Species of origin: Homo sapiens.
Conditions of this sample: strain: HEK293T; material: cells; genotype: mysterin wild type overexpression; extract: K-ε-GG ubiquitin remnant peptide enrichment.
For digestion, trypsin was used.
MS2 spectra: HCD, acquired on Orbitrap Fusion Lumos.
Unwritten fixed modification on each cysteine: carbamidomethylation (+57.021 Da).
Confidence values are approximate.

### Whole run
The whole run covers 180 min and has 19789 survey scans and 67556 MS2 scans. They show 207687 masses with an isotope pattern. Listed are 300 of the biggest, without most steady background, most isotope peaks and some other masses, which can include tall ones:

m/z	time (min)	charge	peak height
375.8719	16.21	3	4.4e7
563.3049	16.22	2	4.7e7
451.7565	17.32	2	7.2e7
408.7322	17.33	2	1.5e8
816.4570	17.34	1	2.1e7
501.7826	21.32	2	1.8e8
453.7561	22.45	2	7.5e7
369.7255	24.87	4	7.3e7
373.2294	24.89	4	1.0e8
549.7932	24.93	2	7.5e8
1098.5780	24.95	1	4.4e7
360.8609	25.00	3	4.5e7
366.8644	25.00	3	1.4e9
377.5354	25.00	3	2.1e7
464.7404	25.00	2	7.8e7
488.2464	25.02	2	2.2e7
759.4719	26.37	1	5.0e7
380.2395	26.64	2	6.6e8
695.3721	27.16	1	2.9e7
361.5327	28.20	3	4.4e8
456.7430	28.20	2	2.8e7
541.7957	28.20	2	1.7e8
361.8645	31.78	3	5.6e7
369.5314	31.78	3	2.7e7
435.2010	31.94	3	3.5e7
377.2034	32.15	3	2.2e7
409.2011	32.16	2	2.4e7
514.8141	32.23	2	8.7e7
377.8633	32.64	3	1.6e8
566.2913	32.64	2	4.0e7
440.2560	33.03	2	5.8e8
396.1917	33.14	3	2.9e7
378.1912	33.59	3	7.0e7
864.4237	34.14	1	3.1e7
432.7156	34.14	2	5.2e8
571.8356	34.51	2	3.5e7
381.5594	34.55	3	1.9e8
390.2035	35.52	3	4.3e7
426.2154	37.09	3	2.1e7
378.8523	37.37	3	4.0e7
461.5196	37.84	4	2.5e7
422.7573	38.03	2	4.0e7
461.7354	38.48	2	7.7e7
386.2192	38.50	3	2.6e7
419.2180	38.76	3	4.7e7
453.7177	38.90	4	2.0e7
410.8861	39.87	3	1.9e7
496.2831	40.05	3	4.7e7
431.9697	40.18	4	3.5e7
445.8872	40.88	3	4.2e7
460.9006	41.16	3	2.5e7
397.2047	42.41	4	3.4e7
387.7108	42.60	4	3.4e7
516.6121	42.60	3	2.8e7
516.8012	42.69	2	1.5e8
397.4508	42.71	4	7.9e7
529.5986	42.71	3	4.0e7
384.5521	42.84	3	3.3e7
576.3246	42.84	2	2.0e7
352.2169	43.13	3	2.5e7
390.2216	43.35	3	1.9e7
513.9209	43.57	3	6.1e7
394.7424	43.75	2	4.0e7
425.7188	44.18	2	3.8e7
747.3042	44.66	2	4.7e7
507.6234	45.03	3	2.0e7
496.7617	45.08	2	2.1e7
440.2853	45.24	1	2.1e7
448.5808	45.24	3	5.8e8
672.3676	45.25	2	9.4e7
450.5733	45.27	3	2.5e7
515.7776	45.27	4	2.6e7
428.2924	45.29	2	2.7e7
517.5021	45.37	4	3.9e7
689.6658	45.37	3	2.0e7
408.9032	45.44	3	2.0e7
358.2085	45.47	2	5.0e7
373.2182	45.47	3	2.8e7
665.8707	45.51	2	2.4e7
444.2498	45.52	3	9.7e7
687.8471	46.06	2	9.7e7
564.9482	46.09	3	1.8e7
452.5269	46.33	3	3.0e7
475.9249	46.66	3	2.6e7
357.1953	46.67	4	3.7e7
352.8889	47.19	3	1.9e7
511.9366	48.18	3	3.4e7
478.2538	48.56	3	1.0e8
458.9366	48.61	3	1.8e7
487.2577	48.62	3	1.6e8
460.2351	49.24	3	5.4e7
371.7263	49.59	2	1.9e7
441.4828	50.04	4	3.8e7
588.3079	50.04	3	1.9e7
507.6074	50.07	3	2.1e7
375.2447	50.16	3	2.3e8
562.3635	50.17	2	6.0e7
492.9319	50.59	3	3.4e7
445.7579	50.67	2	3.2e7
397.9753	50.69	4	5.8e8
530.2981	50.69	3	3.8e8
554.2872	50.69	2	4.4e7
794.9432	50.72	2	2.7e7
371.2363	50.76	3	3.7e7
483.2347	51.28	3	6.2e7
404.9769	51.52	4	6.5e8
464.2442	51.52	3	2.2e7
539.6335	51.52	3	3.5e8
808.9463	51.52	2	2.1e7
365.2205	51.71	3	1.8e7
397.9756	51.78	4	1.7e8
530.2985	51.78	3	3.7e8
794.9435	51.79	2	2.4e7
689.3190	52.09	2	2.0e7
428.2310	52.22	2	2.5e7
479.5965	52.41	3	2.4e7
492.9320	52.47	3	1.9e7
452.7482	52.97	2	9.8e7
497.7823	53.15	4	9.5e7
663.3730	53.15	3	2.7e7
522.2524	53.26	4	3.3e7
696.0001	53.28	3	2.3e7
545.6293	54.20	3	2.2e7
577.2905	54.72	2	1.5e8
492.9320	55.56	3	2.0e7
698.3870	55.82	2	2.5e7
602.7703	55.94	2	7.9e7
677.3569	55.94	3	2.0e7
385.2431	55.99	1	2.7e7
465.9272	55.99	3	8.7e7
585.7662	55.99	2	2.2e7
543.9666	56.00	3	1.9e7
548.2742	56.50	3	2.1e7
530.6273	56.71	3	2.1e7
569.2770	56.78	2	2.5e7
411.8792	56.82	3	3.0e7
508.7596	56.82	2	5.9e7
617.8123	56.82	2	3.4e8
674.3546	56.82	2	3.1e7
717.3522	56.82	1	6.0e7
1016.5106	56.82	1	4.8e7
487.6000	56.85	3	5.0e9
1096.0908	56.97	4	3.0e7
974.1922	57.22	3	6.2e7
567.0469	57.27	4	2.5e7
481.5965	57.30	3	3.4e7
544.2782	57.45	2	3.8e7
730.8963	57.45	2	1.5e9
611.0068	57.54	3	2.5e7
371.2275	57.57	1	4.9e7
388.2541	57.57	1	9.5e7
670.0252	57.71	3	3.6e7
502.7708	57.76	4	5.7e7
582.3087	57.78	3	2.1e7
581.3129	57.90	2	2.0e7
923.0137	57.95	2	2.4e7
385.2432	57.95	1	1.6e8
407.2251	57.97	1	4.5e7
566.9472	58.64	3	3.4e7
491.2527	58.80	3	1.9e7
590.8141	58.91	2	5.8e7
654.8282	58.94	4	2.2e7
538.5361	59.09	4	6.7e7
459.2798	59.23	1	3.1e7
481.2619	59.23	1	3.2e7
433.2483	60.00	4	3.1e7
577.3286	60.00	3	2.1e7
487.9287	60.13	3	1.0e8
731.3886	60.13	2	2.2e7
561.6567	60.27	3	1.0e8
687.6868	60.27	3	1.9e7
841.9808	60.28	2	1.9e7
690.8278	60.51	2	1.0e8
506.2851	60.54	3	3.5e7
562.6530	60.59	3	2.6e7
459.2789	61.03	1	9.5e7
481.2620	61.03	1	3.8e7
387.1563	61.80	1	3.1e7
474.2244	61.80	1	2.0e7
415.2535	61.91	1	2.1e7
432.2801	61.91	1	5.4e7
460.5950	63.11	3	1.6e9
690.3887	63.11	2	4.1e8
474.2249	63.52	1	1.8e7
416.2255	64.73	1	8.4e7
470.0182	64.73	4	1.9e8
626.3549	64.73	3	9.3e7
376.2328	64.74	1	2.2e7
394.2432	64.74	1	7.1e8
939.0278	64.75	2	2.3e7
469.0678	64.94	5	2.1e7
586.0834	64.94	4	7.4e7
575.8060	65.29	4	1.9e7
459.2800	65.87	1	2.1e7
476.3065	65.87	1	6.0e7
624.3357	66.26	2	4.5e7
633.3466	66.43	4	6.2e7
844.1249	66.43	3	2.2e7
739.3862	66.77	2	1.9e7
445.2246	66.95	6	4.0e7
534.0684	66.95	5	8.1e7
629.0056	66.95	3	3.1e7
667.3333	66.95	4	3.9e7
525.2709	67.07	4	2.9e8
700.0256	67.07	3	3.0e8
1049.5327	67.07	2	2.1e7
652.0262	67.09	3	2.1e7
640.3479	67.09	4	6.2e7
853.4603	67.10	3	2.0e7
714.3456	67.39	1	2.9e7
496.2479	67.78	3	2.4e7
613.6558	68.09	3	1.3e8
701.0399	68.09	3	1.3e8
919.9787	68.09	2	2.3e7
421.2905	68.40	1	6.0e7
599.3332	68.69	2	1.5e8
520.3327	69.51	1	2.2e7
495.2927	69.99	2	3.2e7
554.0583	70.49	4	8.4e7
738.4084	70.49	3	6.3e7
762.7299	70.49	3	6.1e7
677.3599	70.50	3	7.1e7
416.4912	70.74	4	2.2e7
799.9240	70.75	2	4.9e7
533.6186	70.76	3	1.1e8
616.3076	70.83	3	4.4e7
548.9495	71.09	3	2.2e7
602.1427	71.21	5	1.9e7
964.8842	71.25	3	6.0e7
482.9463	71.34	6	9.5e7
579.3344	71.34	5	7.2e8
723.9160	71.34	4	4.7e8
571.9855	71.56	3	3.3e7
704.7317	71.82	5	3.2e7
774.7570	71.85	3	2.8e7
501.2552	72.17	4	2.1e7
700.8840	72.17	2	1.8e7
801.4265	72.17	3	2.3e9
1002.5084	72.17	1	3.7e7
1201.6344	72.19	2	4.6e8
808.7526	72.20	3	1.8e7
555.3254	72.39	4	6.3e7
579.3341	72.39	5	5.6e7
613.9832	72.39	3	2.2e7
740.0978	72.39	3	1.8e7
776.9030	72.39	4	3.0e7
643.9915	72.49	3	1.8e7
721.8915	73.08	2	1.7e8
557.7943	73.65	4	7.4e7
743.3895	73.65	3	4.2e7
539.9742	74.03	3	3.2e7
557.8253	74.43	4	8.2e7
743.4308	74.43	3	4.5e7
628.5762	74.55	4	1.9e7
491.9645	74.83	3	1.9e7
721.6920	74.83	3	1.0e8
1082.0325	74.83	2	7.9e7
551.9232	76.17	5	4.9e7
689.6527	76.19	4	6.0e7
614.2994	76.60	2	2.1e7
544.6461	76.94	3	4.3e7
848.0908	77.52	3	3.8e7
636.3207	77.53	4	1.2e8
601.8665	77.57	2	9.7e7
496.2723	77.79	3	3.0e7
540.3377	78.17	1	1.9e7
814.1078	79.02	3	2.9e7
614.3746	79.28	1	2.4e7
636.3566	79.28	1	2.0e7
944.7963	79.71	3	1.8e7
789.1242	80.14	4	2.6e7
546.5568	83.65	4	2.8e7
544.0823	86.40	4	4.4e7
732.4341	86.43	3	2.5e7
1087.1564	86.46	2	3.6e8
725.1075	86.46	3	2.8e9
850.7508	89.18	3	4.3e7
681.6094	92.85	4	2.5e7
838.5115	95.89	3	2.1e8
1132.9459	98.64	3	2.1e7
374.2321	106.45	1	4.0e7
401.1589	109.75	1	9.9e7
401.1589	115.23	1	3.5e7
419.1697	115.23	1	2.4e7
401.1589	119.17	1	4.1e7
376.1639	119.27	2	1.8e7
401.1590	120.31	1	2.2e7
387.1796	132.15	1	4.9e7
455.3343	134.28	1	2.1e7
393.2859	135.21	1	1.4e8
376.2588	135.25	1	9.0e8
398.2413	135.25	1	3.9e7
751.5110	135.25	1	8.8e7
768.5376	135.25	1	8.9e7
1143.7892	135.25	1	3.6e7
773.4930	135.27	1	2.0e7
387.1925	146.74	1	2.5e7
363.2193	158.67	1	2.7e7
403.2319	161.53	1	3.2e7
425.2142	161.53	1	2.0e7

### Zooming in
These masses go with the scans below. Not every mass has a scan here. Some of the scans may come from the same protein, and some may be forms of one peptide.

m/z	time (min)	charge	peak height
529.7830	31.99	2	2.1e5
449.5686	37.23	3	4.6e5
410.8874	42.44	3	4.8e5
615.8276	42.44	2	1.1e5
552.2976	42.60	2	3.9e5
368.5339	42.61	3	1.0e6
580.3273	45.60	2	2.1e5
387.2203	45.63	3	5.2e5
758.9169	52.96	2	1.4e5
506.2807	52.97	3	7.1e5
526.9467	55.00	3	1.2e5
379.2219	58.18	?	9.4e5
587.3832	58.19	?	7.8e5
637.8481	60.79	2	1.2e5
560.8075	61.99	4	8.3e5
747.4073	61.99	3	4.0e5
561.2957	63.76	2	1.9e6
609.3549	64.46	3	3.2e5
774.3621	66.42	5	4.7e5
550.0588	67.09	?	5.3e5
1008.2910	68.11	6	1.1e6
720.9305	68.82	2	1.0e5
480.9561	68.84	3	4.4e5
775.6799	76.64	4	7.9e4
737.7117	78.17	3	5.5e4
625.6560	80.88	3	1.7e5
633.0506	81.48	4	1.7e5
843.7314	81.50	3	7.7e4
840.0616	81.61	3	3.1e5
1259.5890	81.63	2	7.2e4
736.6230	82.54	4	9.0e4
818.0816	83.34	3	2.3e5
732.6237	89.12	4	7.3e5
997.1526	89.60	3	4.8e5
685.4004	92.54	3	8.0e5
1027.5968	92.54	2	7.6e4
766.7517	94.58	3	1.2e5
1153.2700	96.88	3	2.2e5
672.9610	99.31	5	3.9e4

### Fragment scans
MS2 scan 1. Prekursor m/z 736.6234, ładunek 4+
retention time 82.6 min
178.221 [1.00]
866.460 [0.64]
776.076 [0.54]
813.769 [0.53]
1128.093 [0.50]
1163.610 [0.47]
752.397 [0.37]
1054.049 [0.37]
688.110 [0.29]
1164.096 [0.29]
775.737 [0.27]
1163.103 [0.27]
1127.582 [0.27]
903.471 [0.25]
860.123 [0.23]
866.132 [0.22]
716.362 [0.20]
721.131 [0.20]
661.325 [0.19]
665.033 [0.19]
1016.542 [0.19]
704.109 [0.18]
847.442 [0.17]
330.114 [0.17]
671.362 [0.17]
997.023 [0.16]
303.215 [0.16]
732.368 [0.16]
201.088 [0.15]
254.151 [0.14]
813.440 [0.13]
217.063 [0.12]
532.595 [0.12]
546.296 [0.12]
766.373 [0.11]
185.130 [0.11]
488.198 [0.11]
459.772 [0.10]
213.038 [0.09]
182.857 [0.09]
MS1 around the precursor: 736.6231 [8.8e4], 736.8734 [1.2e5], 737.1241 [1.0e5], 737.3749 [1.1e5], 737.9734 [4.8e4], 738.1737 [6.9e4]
What each peak is: 866.460 (y(21) 3+ M+1) | 776.076 (y(18) 3+ M+1) | 1128.093 (y(17) 2+ M+1) | 1163.610 (y(18) 2+ M+1) | 1054.049 (y(16) 2+) | 775.737 (y(18) 3+) | 1163.103 (y(18) 2+) | 1127.582 (y(17) 2+) | 903.471 (y(6)) | 866.132 (y(21) 3+) | 661.325 (y(5)) | 1016.542 (y(7)) | 330.114 (b(3)-H2O) | 303.215 (y(2)) | 732.368 (parent-NH3 4+) | 201.088 (b(2)) | 813.440 (y(19) 3+) | 546.296 (y(4))
Putative peptide: [Acetyl]-ASM[Oxidation]GTLAFDEYGRPFLIIK[GG]DQDRK, fairly high, 90%
Source protein: T-complex protein 1 subunit epsilon (CCT5, P48643)

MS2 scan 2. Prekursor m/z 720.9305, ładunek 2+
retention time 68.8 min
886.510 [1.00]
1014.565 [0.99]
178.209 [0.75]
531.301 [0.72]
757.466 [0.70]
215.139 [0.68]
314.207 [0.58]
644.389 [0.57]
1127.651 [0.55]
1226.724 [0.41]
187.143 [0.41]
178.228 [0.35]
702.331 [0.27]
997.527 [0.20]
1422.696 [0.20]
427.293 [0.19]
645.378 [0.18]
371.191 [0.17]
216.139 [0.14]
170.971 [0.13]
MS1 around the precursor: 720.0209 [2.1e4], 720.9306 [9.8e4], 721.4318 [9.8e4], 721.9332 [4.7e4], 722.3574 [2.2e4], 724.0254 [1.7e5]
What each peak is: 886.510 (y(7)) | 1014.565 (y(8)) | 531.301 (y(4)) | 757.466 (y(6)) | 215.139 (b(2)) | 314.207 (b(3)) | 644.389 (y(5)) | 1127.651 (y(9)) | 1226.724 (y(10)) | 187.143 (a(2)) | 997.527 (y(8)-NH3) | 427.293 (b(4)) | 371.191 (internal LQE)
Putative peptide: TIVLQEIIGK[GG]GR, high, 99%
Source protein: Activin receptor type-1B (ACVR1B, P36896)

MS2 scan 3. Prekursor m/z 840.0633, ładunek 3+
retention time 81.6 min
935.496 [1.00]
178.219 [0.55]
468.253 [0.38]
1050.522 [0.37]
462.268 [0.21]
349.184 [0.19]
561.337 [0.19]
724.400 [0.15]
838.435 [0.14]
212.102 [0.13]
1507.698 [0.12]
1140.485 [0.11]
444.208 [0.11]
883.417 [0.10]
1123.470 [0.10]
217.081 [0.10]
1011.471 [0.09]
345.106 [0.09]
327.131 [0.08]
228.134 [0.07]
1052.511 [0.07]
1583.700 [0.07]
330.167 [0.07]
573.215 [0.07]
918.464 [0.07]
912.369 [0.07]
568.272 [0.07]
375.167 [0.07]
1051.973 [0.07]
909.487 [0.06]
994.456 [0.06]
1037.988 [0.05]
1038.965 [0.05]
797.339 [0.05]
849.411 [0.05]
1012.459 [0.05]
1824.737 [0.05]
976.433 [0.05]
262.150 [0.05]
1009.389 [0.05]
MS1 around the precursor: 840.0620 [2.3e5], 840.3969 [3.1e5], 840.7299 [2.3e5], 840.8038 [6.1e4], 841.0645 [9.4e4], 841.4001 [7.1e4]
What each peak is: 935.496 (y(8)) | 468.253 (y(8) 2+) | 1050.522 (y(9)) | 462.268 (y(4)) | 349.184 (y(3)) | 561.337 (y(5)) | 724.400 (y(6)) | 838.435 (y(7)) | 212.102 (internal NP) | 1507.698 (y(14)) | 444.208 (b(4)) | 883.417 (b(8)) | 217.081 (b(2)) | 1011.471 (b(9)) | 345.106 (internal GGDD) | 327.131 (internal NPD) | 228.134 (internal LN) | 1583.700 (b(15)) | 330.167 (b(3)) | 918.464 (y(8)-NH3) | 568.272 (internal PDNLQ) | 375.167 (internal PNY) | 994.456 (b(9)-NH3) | 1037.988 (y(19) 2+) | 262.150 (y(2))
Putative peptide: TDLNPDNLQGGDDLDPNYVLSSR, high, 99%
Source protein: Creatine kinase B-type (CKB, P12277)

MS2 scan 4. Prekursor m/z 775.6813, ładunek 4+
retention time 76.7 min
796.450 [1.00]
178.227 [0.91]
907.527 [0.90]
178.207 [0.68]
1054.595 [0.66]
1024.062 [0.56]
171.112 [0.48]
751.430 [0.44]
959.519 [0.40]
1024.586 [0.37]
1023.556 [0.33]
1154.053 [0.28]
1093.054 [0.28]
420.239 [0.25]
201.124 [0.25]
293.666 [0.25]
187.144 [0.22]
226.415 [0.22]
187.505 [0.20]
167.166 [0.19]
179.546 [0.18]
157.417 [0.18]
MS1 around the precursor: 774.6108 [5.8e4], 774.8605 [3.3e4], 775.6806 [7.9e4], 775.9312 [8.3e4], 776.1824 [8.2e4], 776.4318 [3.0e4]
What each peak is: 796.450 (b(14) 2+) | 907.527 (y(8)) | 1054.595 (y(9)) | 1024.062 (b(18) 2+ M+1) | 171.112 (a(2)) | 751.430 (y(6)) | 959.519 (b(17) 2+) | 1023.556 (b(18) 2+) | 201.124 (internal SL)
Putative peptide: TPPPTK[GG]TPPPRPPLPTQQFGVSLQYLK, low, 60%; something unlisted, low, 40%
Source protein: Rho GTPase-activating protein 8 (ARHGAP8, P85298), if the peptide is right

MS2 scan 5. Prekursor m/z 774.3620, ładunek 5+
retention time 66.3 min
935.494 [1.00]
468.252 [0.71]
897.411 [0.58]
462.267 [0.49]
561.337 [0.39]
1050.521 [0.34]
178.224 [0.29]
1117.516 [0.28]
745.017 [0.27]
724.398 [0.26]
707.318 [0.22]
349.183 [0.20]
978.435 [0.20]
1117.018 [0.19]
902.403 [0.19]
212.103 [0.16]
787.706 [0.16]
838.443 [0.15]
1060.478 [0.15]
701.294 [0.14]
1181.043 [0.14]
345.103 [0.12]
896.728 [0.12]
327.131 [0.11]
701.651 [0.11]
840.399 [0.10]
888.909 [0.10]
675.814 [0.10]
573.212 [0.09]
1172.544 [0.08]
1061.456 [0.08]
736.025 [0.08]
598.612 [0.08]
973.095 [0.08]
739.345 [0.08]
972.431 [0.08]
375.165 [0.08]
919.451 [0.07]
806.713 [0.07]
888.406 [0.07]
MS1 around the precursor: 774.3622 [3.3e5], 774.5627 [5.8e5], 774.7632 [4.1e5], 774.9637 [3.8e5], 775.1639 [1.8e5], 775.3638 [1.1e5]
Compared with scan 3, this peptide measures about 1349.61 Da heavier. The peaks in common include scan 3's y(3), y(4), y(5), y(6), y(7), y(8), y(8) 2+ and y(9).
What each peak is: 935.494 (y(8)) | 468.252 (y(8) 2+) | 897.411 (b(15) 2+) | 462.267 (y(4)) | 561.337 (y(5)) | 1050.521 (y(9)) | 1117.516 (b(19) 2+ M+1) | 745.017 (b(19) 3+) | 724.398 (y(6)) | 707.318 (b(18) 3+) | 349.183 (y(3)) | 978.435 (b(26) 3+) | 1117.018 (b(19) 2+) | 902.403 (b(24) 3+) | 212.103 (internal NP) | 787.706 (b(20) 3+) | 838.443 (y(7)) | 1060.478 (b(18) 2+) | 1181.043 (b(20) 2+) | 345.103 (internal GGDD) | 327.131 (internal NPD) | 840.399 (b(14) 2+) | 888.909 (b(15)-NH3 2+) | 675.814 (b(11) 2+) | 1172.544 (b(20)-NH3 2+) | 598.612 (b(15) 3+) | 375.165 (internal PNY) | 806.713 (b(21) 3+) | 888.406 (b(15)-H2O 2+)
Putative peptide: HGGYKPSDEHK[GG]TDLNPDNLQGGDDLDPNYVLSSR, medium, 75%; HGGYK[GG]PSDEHKTDLNPDNLQGGDDLDPNYVLSSR, very low, 15%
Source protein: Creatine kinase B-type (CKB, P12277)

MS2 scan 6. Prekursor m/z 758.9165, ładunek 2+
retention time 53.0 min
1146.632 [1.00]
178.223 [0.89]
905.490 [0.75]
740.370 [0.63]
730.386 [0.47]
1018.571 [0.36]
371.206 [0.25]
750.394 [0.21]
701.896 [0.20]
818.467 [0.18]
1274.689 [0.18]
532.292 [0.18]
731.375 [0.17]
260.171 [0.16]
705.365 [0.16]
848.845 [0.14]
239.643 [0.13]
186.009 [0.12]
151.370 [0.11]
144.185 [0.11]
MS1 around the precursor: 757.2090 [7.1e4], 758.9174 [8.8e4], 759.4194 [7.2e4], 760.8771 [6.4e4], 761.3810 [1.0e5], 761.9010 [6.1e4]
What each peak is: 1146.632 (y(10)) | 905.490 (y(8)) | 1018.571 (y(9)) | 371.206 (b(2)) | 1274.689 (y(11)) | 705.365 (y(6))
Putative peptide: K[GG]QQISLATQMVR, high, 99%
Source protein: T-complex protein 1 subunit epsilon (CCT5, P48643)

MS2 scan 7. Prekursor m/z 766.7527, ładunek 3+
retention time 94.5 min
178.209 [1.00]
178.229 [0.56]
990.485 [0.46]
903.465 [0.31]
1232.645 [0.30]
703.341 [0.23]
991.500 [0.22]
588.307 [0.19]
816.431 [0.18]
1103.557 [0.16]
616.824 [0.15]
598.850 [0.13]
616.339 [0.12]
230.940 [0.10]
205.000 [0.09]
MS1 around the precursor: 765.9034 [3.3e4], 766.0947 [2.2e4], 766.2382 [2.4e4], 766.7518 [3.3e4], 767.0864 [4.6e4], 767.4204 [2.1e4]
What each peak is: 990.485 (y(10)) | 903.465 (y(9)) | 703.341 (y(7)) | 588.307 (y(6)) | 816.431 (y(8)) | 1103.557 (y(11))
Putative peptide: RAIEK[GG]LAVEALSSLDGDLAGR, fairly high, 90%
Source protein: Creatine kinase B-type (CKB, P12277)

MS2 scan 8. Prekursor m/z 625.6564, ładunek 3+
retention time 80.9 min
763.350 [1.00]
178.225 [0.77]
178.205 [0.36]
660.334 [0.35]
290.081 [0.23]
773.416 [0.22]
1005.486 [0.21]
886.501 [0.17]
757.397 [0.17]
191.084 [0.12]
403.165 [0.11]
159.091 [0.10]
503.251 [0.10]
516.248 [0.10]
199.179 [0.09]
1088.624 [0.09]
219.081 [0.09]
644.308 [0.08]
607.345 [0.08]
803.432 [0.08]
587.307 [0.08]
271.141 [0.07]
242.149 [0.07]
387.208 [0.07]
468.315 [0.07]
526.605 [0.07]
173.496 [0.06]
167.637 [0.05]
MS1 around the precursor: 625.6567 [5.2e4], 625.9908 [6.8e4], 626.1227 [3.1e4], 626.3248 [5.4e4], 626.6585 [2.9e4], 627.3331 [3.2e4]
What each peak is: 763.350 (y(6)) | 290.081 (b(2)) | 1005.486 (y(7)) | 757.397 (b(6)) | 403.165 (b(3)) | 503.251 (y(7) 2+) | 516.248 (b(4)) | 644.308 (b(5))
Putative peptide: CEILQLLK[GG]PMCEVK, high, 99%
Source protein: Serine-protein kinase ATM (ATM, Q13315)

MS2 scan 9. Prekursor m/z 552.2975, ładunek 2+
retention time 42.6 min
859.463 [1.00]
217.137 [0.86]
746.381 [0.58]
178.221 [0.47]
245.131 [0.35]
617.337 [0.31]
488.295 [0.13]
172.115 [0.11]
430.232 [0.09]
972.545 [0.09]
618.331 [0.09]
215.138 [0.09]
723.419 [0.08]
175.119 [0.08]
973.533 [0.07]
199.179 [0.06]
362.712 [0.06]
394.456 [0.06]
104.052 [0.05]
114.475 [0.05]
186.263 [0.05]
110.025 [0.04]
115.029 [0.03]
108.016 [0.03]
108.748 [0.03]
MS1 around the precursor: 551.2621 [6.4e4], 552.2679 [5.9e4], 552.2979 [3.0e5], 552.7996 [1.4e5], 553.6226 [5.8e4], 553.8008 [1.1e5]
What each peak is: 859.463 (y(6)) | 217.137 (a(2)) | 746.381 (y(5)) | 245.131 (b(2)) | 617.337 (y(4)) | 488.295 (y(3)) | 430.232 (y(6) 2+) | 972.545 (y(7)) | 175.119 (y(1)) | 104.052 (imm. M)
Putative peptide: MIIEEAK[GG]R, high, 98%
Source protein: T-complex protein 1 subunit epsilon (CCT5, P48643) (or a close relative)

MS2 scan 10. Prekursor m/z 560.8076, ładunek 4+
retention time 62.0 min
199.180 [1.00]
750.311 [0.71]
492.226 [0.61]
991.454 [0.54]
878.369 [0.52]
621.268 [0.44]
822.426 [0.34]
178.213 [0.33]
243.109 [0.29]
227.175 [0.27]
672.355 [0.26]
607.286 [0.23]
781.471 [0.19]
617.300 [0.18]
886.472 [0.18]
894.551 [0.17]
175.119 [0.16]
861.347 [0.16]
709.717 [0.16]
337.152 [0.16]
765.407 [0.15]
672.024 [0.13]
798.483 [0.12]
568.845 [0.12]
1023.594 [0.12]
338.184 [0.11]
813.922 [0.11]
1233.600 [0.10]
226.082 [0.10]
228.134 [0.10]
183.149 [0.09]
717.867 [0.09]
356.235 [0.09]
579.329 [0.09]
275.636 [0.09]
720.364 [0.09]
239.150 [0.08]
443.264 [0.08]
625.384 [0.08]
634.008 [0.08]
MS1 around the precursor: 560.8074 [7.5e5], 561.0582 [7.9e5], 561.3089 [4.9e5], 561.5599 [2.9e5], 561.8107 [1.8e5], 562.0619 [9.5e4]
What each peak is: 199.180 (a(2)) | 750.311 (y(6)) | 492.226 (y(4)) | 991.454 (y(8)) | 878.369 (y(7)) | 621.268 (y(5)) | 822.426 (y(13) 2+) | 243.109 (internal NQ) | 227.175 (b(2)) | 672.355 (y(16) 3+ M+1) | 617.300 (y(9) 2+) | 886.472 (y(14) 2+) | 894.551 (b(8)) | 175.119 (y(1)) | 861.347 (y(7)-NH3) | 709.717 (y(17) 3+) | 672.024 (y(16) 3+) | 813.922 (y(13)-NH3 2+) | 1233.600 (y(9)) | 228.134 (internal LN) | 443.264 (internal SLK[GG]) | 625.384 (b(10) 2+) | 634.008 (y(15) 3+)
Putative peptide: LLNQKPLSLK[GG]LQEEGMER, high, 98%
Source protein: E3 ubiquitin-protein ligase LRSAM1 (LRSAM1, Q6UWE0)

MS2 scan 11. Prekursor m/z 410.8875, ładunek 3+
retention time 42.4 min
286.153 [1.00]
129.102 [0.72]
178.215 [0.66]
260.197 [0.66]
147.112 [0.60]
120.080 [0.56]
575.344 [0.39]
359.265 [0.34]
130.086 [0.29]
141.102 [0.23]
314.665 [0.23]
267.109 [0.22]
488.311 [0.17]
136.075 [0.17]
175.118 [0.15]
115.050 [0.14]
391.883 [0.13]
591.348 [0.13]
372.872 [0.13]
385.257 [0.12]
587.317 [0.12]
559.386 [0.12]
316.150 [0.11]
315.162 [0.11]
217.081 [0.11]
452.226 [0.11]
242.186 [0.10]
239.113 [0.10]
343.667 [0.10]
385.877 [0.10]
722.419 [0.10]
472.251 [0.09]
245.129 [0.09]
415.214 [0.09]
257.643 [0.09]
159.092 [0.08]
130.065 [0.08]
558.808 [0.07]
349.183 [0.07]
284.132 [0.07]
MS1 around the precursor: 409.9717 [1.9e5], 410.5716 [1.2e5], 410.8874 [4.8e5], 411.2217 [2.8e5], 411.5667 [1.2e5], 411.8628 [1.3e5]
What each peak is: 129.102 (y(1)-H2O) | 260.197 (y(2)) | 147.112 (y(1)) | 120.080 (imm. F) | 575.344 (y(5)) | 359.265 (y(3)) | 130.086 (y(1)-NH3) | 267.109 (b(2)) | 488.311 (y(4)) | 316.150 (internal SEV) | 242.186 (y(2)-H2O) | 239.113 (a(2)) | 722.419 (y(6))
Putative peptide: HEK[GG]FSEVLK, high, 99%
Source protein: Creatine kinase B-type (CKB, P12277)

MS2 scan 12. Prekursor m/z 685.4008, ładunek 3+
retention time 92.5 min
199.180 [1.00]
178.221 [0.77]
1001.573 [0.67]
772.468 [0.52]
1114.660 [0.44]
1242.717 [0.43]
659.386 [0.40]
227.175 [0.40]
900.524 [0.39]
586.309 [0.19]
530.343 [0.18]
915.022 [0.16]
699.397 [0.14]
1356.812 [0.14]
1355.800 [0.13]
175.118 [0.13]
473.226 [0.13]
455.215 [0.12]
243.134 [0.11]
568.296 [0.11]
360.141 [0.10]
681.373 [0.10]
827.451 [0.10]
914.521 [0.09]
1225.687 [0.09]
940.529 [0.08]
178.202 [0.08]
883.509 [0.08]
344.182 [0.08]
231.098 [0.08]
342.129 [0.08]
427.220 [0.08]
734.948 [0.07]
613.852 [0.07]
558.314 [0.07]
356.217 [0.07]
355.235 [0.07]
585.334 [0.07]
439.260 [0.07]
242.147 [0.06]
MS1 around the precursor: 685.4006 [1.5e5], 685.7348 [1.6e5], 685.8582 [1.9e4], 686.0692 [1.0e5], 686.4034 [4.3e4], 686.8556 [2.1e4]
What each peak is: 199.180 (a(2)) | 1001.573 (y(7)) | 772.468 (y(5)) | 1114.660 (y(8)) | 1242.717 (y(9)) | 659.386 (y(4)) | 227.175 (b(2)) | 900.524 (y(6)) | 586.309 (b(5)) | 530.343 (y(3)) | 915.022 (y(14) 2+ M+1) | 699.397 (b(6)) | 1356.812 (y(10) M+1) | 1355.800 (y(10)) | 175.118 (y(1)) | 473.226 (internal IETE) | 243.134 (internal IE) | 568.296 (b(5)-H2O) | 360.141 (internal ETE) | 681.373 (b(6)-H2O) | 914.521 (y(14) 2+) | 1225.687 (y(9)-NH3) | 940.529 (b(8)) | 883.509 (y(6)-NH3) | 344.182 (internal IET) | 231.098 (internal ET) | 342.129 (internal ETE-H2O) | 734.948 (y(11) 2+) | 558.314 (a(5)) | 356.217 (b(3)) | 355.235 (internal LLQ) | 439.260 (b(4)-H2O)
Putative peptide: LIETELLQLTQLELK[GG]R, high, 99%
Source protein: E3 ubiquitin-protein ligase LRSAM1 (LRSAM1, Q6UWE0)

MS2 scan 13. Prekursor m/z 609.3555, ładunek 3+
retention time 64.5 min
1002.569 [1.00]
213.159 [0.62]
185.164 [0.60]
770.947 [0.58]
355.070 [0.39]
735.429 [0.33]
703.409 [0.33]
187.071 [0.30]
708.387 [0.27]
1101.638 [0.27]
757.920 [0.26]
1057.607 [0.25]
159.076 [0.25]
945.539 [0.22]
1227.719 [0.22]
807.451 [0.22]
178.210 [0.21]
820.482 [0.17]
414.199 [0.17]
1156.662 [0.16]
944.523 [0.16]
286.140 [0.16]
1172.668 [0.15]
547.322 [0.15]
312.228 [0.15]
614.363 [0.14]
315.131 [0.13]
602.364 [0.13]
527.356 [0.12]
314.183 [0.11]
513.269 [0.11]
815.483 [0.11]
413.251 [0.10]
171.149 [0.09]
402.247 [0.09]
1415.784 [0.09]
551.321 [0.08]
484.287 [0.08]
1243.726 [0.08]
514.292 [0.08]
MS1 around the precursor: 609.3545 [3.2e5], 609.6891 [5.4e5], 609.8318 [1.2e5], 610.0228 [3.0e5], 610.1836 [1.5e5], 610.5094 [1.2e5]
What each peak is: 1002.569 (y(8)) | 213.159 (b(2)) | 185.164 (a(2)) | 703.409 (y(6)) | 187.071 (internal DA) | 708.387 (y(13) 2+) | 1101.638 (y(9)) | 757.920 (y(14) 2+) | 159.076 (internal DA-CO) | 945.539 (y(7)) | 807.451 (y(15) 2+) | 1172.668 (y(10)) | 312.228 (b(3)) | 315.131 (internal GDAA) | 602.364 (y(5)) | 402.247 (y(3)) | 551.321 (y(9) 2+) | 1243.726 (y(11))
Putative peptide: VLVVGDAAVGK[GG]TSLVQR, high, 99%
Source protein: Ras-related protein Rab-7L1 (RAB29, O14966)

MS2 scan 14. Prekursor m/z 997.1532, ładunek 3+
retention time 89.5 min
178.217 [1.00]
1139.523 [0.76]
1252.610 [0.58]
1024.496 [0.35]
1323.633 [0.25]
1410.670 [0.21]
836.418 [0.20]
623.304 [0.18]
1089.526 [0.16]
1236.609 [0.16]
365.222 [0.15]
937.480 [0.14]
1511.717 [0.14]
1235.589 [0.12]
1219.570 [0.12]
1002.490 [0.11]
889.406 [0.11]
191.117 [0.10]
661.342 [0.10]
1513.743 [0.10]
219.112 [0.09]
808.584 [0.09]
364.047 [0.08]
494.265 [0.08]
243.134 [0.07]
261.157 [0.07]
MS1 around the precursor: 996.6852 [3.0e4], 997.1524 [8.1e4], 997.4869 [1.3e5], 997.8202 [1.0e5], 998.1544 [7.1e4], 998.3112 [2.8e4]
What each peak is: 1139.523 (y(10)) | 1252.610 (y(11)) | 1024.496 (y(9)) | 1323.633 (y(12)) | 1410.670 (y(13)) | 836.418 (y(7)) | 623.304 (y(5)) | 1089.526 (b(9)) | 1236.609 (b(10)) | 365.222 (y(3)) | 937.480 (y(8)) | 1511.717 (y(14)) | 1235.589 (y(11)-NH3) | 1219.570 (b(10)-NH3) | 1002.490 (b(8)) | 889.406 (b(7)) | 191.117 (a(2)) | 661.342 (b(5)) | 219.112 (b(2)) | 494.265 (y(4)) | 243.134 (internal IE)
Putative peptide: AFAEK[GG]NNLSFIETSALDSTNVEEAFK, high, 99%
Source protein: Ras-related protein Rab-11B (RAB11B, Q15907)

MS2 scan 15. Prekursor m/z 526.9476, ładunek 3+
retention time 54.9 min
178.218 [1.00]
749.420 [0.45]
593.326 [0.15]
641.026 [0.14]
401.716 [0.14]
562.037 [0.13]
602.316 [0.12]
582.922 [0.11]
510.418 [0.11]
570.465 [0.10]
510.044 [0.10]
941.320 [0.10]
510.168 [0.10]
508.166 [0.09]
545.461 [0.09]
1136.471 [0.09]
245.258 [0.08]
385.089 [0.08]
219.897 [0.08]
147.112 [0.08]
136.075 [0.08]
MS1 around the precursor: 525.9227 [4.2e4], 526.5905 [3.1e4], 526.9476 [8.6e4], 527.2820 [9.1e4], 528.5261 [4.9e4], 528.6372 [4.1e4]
What each peak is: 749.420 (y(7)) | 593.326 (y(5)) | 147.112 (y(1)) | 136.075 (imm. Y)
Putative peptide: HYK[GG]STVGVDFALK, medium, 75%; something unlisted, very low, 25%
Source protein: Ras-related protein Rab-7L1 (RAB29, O14966), if the peptide is right

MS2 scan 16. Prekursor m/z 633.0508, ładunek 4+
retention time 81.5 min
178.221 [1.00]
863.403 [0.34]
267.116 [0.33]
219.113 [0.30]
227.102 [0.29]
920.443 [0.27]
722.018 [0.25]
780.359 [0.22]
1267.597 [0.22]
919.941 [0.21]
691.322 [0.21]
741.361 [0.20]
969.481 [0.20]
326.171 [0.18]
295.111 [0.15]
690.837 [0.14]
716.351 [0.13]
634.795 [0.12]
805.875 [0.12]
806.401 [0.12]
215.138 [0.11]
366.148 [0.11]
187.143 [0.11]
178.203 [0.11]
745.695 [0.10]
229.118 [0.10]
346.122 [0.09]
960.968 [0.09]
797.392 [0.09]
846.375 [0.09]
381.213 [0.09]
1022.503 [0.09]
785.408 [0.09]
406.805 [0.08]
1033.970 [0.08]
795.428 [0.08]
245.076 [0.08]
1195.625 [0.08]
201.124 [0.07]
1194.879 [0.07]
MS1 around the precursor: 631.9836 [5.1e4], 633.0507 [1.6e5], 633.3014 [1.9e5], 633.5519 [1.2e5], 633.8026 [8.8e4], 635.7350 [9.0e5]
What each peak is: 863.403 (y(13) 2+) | 267.116 (a(2)) | 227.102 (internal PE) | 920.443 (y(14) 2+ M+1) | 722.018 (y(17) 3+) | 780.359 (y(6)) | 1267.597 (y(9)) | 919.941 (y(14) 2+) | 691.322 (b(6)) | 741.361 (y(11) 2+) | 969.481 (y(15) 2+) | 326.171 (internal PEV) | 295.111 (b(2)) | 690.837 (y(10) 2+) | 805.875 (y(12) 2+) | 215.138 (internal TI) | 366.148 (b(3)) | 187.143 (internal TI-CO) | 745.695 (y(18) 3+) | 229.118 (internal EV) | 346.122 (internal DET) | 960.968 (y(15)-NH3 2+) | 381.213 (y(3)) | 1022.503 (y(7)) | 245.076 (internal DE) | 201.124 (internal EV-CO)
Putative peptide: YMAPEVLDETINMK[GG]HFDSFK, high, 99%
Source protein: Activin receptor type-1B (ACVR1B, P36896)

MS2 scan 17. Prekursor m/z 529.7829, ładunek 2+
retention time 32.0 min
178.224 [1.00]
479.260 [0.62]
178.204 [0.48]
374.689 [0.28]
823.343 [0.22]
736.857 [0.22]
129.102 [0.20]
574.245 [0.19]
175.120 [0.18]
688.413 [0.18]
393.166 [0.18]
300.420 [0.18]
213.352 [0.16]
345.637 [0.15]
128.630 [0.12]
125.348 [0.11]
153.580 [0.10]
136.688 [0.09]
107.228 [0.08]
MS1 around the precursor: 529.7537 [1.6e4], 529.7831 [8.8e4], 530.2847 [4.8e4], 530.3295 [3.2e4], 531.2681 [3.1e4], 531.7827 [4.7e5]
What each peak is: none
Putative peptide: unidentified

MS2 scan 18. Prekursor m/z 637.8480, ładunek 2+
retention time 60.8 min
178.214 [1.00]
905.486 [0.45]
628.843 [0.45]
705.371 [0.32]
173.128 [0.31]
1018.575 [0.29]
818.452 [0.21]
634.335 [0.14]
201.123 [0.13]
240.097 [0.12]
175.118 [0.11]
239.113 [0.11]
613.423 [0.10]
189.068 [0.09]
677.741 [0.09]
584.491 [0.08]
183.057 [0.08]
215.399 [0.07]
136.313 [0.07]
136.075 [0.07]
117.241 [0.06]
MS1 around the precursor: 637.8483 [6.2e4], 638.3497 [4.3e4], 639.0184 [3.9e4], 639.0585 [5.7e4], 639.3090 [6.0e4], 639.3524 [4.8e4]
Relative to scan 6, this peptide measures about 242.14 Da lighter. The peaks in common include scan 6's y(6), y(8) and y(9).
What each peak is: 905.486 (y(8)) | 628.843 (parent-H2O 2+) | 705.371 (y(6)) | 173.128 (internal IS-CO) | 1018.575 (y(9)) | 818.452 (y(7)) | 634.335 (y(5)) | 201.123 (internal IS) | 240.097 (b(2)-NH3) | 175.118 (y(1)) | 239.113 (b(2)-H2O)
Putative peptide: QQISLATQMVR, high, 99%
Source protein: T-complex protein 1 subunit epsilon (CCT5, P48643)

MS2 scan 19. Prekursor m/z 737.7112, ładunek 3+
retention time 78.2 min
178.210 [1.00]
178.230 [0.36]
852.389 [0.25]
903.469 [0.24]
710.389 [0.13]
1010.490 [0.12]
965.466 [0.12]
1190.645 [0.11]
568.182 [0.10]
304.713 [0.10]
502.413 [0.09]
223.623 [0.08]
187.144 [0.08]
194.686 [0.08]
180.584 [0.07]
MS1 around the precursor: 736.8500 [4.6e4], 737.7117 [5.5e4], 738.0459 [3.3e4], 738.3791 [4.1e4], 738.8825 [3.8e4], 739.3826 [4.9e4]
What each peak is: 852.389 (b(8)) | 903.469 (y(7)) | 1010.490 (b(18)-NH3 2+) | 965.466 (b(9))
Putative peptide: DHADSNIVIMLVGNK[GG]SDLR, low, 60%; something unlisted, low, 40%
Source protein: Ras-related protein Rab-11B (RAB11B, Q15907) (or a close relative), if the peptide is right

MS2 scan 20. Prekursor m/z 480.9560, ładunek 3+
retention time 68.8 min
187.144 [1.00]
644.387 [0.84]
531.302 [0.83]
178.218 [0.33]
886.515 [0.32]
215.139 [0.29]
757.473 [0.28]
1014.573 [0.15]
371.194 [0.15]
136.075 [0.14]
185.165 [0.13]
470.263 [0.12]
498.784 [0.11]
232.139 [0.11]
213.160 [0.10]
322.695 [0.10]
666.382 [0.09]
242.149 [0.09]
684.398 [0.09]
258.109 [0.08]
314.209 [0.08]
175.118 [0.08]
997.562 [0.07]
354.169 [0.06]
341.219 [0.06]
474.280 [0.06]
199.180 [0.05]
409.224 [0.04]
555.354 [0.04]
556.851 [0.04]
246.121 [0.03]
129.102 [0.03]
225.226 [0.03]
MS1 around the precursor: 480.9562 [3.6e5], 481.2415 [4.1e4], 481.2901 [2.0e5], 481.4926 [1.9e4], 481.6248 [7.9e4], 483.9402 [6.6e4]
Same neutral mass as scan 2, in a different charge state and at about the same time. Shared peaks include scan 2's b(2), b(3), y(4), y(5), y(6), y(7) and y(8).
What each peak is: 187.144 (a(2)) | 644.387 (y(5)) | 531.302 (y(4)) | 886.515 (y(7)) | 215.139 (b(2)) | 757.473 (y(6)) | 1014.573 (y(8)) | 371.194 (internal LQE) | 185.165 (internal IV-CO) | 470.263 (internal VLQE) | 498.784 (y(8)-H2O 2+) | 232.139 (y(2)) | 213.160 (internal IV) | 322.695 (y(5) 2+) | 666.382 (b(6)-H2O) | 242.149 (internal LQ) | 684.398 (b(6)) | 258.109 (internal QE) | 314.209 (b(3)) | 175.118 (y(1)) | 997.562 (y(8)-NH3) | 341.219 (internal VLQ) | 474.280 (y(3)) | 555.354 (b(5))
Putative peptide: TIVLQEIIGK[GG]GR, high, 99%
Source protein: Activin receptor type-1B (ACVR1B, P36896)

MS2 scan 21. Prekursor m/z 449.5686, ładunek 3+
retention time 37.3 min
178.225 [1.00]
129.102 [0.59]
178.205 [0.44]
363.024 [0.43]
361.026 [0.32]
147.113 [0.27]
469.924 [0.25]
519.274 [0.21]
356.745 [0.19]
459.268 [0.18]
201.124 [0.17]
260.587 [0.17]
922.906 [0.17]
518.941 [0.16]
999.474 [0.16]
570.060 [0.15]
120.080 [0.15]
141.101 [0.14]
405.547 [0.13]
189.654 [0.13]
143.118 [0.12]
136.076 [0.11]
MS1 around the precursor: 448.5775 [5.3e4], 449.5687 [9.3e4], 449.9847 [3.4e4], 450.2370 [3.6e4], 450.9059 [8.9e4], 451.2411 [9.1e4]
What each peak is: none
Putative peptide: not identified

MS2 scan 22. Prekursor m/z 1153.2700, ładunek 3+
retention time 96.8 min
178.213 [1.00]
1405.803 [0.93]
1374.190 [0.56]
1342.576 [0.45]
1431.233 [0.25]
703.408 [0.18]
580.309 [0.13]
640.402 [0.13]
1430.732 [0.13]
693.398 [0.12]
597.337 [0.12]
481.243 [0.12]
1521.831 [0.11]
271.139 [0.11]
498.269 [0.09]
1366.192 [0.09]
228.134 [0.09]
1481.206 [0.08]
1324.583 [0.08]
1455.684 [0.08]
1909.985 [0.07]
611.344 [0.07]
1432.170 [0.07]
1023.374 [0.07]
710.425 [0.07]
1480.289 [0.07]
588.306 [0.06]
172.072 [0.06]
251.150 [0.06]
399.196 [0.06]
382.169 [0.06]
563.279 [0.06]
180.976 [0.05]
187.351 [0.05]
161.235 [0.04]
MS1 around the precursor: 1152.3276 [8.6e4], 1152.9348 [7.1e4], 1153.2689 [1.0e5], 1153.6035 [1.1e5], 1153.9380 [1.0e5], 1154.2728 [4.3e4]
What each peak is: none
Putative peptide: no peptide assigned

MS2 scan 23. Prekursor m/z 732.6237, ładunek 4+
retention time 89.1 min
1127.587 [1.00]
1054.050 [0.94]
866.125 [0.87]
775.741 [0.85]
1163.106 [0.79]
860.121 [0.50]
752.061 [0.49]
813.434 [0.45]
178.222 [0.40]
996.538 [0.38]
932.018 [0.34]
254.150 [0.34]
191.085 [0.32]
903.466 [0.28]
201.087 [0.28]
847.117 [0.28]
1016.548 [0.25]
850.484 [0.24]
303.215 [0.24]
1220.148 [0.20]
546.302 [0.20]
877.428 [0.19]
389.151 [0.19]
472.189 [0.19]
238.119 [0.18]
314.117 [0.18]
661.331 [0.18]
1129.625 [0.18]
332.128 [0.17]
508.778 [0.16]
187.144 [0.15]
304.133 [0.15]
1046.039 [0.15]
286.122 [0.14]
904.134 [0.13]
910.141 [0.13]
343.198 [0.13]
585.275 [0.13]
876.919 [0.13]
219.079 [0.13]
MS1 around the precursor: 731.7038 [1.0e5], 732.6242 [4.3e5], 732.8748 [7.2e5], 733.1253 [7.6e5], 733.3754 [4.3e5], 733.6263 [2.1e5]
Compared with scan 1, this peptide measures about 16.00 Da lighter. The peaks in common include that scan's y(6), y(7), y(16) 2+, y(17) 2+, y(18) 2+, y(18) 3+, y(19) 3+ and y(21) 3+.
What each peak is: 1127.587 (y(17) 2+) | 1054.050 (y(16) 2+) | 866.125 (y(21) 3+) | 775.741 (y(18) 3+) | 1163.106 (y(18) 2+) | 752.061 (y(17) 3+) | 813.434 (y(19) 3+) | 996.538 (y(15) 2+) | 932.018 (y(14) 2+) | 191.085 (internal SM-CO) | 903.466 (y(6)) | 201.087 (b(2)) | 847.117 (y(20) 3+) | 1016.548 (y(7)) | 850.484 (y(13) 2+) | 303.215 (y(2)) | 546.302 (y(4)) | 389.151 (b(4)) | 472.189 (b(5)-H2O) | 314.117 (b(3)-H2O) | 661.331 (y(5)) | 1129.625 (y(8)) | 332.128 (b(3)) | 508.778 (y(7) 2+) | 304.133 (a(3)) | 343.198 (internal GTLA) | 585.275 (b(6)-H2O) | 219.079 (internal SM)
Putative peptide: [Acetyl]-ASMGTLAFDEYGRPFLIIK[GG]DQDRK, high, 99%
Source protein: T-complex protein 1 subunit epsilon (CCT5, P48643)

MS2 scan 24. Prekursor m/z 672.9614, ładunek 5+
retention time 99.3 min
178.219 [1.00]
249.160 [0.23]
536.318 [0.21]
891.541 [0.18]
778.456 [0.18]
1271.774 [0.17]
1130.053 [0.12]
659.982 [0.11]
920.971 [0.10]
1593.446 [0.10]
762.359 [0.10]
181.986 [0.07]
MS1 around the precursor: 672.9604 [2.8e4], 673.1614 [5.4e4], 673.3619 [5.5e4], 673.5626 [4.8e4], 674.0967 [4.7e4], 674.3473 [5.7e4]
What each peak is: 249.160 (a(2)) | 536.318 (y(4)) | 891.541 (y(6)) | 778.456 (y(5)) | 1271.774 (y(10))
Putative peptide: LYNQGKPVNFDDYGDIHIPAVILK[GG]TFLR, low, 60%; something unlisted, low, 40%
Source protein: Rho GTPase-activating protein 8 (ARHGAP8, P85298), if the peptide is right

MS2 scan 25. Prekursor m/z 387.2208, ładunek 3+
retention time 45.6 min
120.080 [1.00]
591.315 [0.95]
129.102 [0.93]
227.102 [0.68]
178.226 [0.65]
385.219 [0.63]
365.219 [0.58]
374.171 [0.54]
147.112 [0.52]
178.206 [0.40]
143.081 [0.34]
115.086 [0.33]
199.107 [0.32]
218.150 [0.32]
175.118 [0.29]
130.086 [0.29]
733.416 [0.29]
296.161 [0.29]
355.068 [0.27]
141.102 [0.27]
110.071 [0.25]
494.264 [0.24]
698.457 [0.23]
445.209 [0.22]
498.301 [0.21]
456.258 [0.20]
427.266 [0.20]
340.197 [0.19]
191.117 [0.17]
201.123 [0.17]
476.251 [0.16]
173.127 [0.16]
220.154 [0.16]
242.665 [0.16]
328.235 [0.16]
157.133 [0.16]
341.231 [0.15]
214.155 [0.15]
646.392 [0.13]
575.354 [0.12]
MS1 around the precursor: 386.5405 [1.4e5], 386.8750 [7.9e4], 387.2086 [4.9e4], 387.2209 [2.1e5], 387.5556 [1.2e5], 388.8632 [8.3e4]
What each peak is: 120.080 (imm. F) | 591.315 (y(5)) | 129.102 (y(1)-H2O) | 227.102 (internal PE) | 385.219 (b(3)) | 365.219 (y(3)) | 374.171 (internal PEF) | 147.112 (y(1)) | 143.081 (b(2)) | 115.086 (a(2)) | 199.107 (internal PE-CO) | 218.150 (y(2)) | 130.086 (y(1)-NH3) | 296.161 (y(5) 2+) | 494.264 (y(4)) | 445.209 (internal APEF) | 498.301 (b(4)) | 427.266 (internal AK[GG]L) | 201.123 (y(2)-NH3) | 476.251 (y(4)-H2O)
Putative peptide: AAK[GG]LAPEFAK, high, 99%
Source protein: Peroxiredoxin-6 (PRDX6, P30041)

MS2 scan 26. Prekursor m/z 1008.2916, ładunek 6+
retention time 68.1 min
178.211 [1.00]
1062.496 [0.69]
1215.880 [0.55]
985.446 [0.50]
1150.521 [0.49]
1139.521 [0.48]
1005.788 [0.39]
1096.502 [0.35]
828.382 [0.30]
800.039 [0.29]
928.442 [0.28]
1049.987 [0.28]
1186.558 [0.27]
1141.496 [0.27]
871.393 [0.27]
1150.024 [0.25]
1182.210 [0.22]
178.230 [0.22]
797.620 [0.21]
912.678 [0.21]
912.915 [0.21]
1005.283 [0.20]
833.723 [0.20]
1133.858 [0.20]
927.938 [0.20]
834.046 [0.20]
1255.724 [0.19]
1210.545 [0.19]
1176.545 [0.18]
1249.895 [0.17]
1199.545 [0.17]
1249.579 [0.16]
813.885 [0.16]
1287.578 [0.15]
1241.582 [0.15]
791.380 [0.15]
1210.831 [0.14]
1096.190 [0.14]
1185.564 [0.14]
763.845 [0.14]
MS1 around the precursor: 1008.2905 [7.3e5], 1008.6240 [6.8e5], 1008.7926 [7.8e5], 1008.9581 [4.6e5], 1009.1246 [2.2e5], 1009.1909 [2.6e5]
What each peak is: none
Putative peptide: unidentified

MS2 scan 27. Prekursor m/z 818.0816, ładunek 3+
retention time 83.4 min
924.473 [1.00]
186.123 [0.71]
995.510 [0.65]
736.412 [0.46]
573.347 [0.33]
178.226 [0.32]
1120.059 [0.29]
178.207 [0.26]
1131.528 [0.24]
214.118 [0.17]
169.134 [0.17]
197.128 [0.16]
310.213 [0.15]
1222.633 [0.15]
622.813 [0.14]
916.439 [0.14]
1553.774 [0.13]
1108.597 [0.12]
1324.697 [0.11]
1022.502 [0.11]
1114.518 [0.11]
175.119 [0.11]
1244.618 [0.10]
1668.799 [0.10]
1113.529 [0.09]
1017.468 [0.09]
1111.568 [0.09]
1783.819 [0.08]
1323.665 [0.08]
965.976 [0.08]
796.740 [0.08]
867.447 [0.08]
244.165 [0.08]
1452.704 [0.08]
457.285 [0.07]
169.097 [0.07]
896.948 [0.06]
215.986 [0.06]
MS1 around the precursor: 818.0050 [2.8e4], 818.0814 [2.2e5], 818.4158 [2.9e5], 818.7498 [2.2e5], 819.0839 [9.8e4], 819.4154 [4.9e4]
What each peak is: 924.473 (y(7)) | 186.123 (a(2)) | 995.510 (y(8)) | 736.412 (y(5)) | 573.347 (y(4)) | 1120.059 (y(19) 2+) | 214.118 (b(2)) | 169.134 (internal VP-CO) | 197.128 (internal VP) | 310.213 (internal PVL) | 1222.633 (y(10)) | 1553.774 (y(13)) | 1108.597 (y(9)) | 175.119 (y(1)) | 1668.799 (y(14)) | 867.447 (y(6))
Putative peptide: NVPVLFNDTETNLAGMYGK[GG]VR, high, 99%
Source protein: Golgin subfamily A member 5 (GOLGA5, Q8TBA6)

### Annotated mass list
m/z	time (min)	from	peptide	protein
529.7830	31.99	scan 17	not assigned	-
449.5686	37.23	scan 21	not assigned	-
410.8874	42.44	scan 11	HEK[GG]FSEVLK	CKB
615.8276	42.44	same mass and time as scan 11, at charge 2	HEK[GG]FSEVLK	CKB
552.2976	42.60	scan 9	MIIEEAK[GG]R	CCT5 (or a close relative)
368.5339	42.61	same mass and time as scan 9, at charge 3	MIIEEAK[GG]R	CCT5 (or a close relative)
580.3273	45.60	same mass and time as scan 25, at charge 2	AAK[GG]LAPEFAK	PRDX6
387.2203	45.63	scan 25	AAK[GG]LAPEFAK	PRDX6
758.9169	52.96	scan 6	K[GG]QQISLATQMVR	CCT5
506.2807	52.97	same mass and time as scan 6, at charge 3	K[GG]QQISLATQMVR	CCT5
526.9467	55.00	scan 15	HYK[GG]STVGVDFALK (uncertain)	RAB29, if the peptide is right
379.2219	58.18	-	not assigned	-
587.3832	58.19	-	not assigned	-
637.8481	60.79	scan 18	QQISLATQMVR	CCT5
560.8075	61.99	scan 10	LLNQKPLSLK[GG]LQEEGMER	LRSAM1
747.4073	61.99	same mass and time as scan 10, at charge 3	LLNQKPLSLK[GG]LQEEGMER	LRSAM1
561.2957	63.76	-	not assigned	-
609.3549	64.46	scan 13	VLVVGDAAVGK[GG]TSLVQR	RAB29
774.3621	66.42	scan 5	HGGYKPSDEHK[GG]TDLNPDNLQGGDDLDPNYVLSSR (site uncertain)	CKB
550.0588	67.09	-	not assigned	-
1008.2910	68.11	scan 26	not assigned	-
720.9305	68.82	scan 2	TIVLQEIIGK[GG]GR	ACVR1B
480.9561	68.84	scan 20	TIVLQEIIGK[GG]GR	ACVR1B
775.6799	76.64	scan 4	TPPPTK[GG]TPPPRPPLPTQQFGVSLQYLK (uncertain)	ARHGAP8, if the peptide is right
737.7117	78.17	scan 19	DHADSNIVIMLVGNK[GG]SDLR (uncertain)	RAB11B (or a close relative), if the peptide is right
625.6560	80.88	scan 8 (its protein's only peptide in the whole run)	CEILQLLK[GG]PMCEVK	ATM (rests on one peptide)
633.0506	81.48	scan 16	YMAPEVLDETINMK[GG]HFDSFK	ACVR1B
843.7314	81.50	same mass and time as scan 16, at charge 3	YMAPEVLDETINMK[GG]HFDSFK	ACVR1B
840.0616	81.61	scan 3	TDLNPDNLQGGDDLDPNYVLSSR	CKB
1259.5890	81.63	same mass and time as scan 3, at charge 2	TDLNPDNLQGGDDLDPNYVLSSR	CKB
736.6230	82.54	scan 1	[Acetyl]-ASM[Oxidation]GTLAFDEYGRPFLIIK[GG]DQDRK	CCT5
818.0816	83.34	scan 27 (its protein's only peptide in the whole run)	NVPVLFNDTETNLAGMYGK[GG]VR	GOLGA5 (rests on one peptide)
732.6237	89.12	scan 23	[Acetyl]-ASMGTLAFDEYGRPFLIIK[GG]DQDRK	CCT5
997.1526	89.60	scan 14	AFAEK[GG]NNLSFIETSALDSTNVEEAFK	RAB11B
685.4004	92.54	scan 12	LIETELLQLTQLELK[GG]R	LRSAM1
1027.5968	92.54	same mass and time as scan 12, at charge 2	LIETELLQLTQLELK[GG]R	LRSAM1
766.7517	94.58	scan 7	RAIEK[GG]LAVEALSSLDGDLAGR	CKB
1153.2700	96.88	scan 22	not assigned	-
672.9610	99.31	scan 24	LYNQGKPVNFDDYGDIHIPAVILK[GG]TFLR (uncertain)	ARHGAP8, if the peptide is right

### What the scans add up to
- Scans 1, 6, 9, 18 and 23: 4 peptides of T-complex protein 1 subunit epsilon (CCT5, P48643). These scans cover residues 2-25, 393-400 and 514-525 of its 541 residues. 1 of the peptides could also come from a close relative.
- Scans 2, 16 and 20: 2 peptides of Activin receptor type-1B (ACVR1B, P36896). These scans cover residues 206-217 and 380-399 of its 505 residues.
- Scans 3, 5, 7 and 11: 4 peptides of Creatine kinase B-type (CKB, P12277). These scans cover residues 97-130, 152-172 and 305-313 of its 381 residues.
- Scans 10 and 12: 2 peptides of E3 ubiquitin-protein ligase LRSAM1 (LRSAM1, Q6UWE0). These scans cover residues 477-492 and 555-572 of its 723 residues.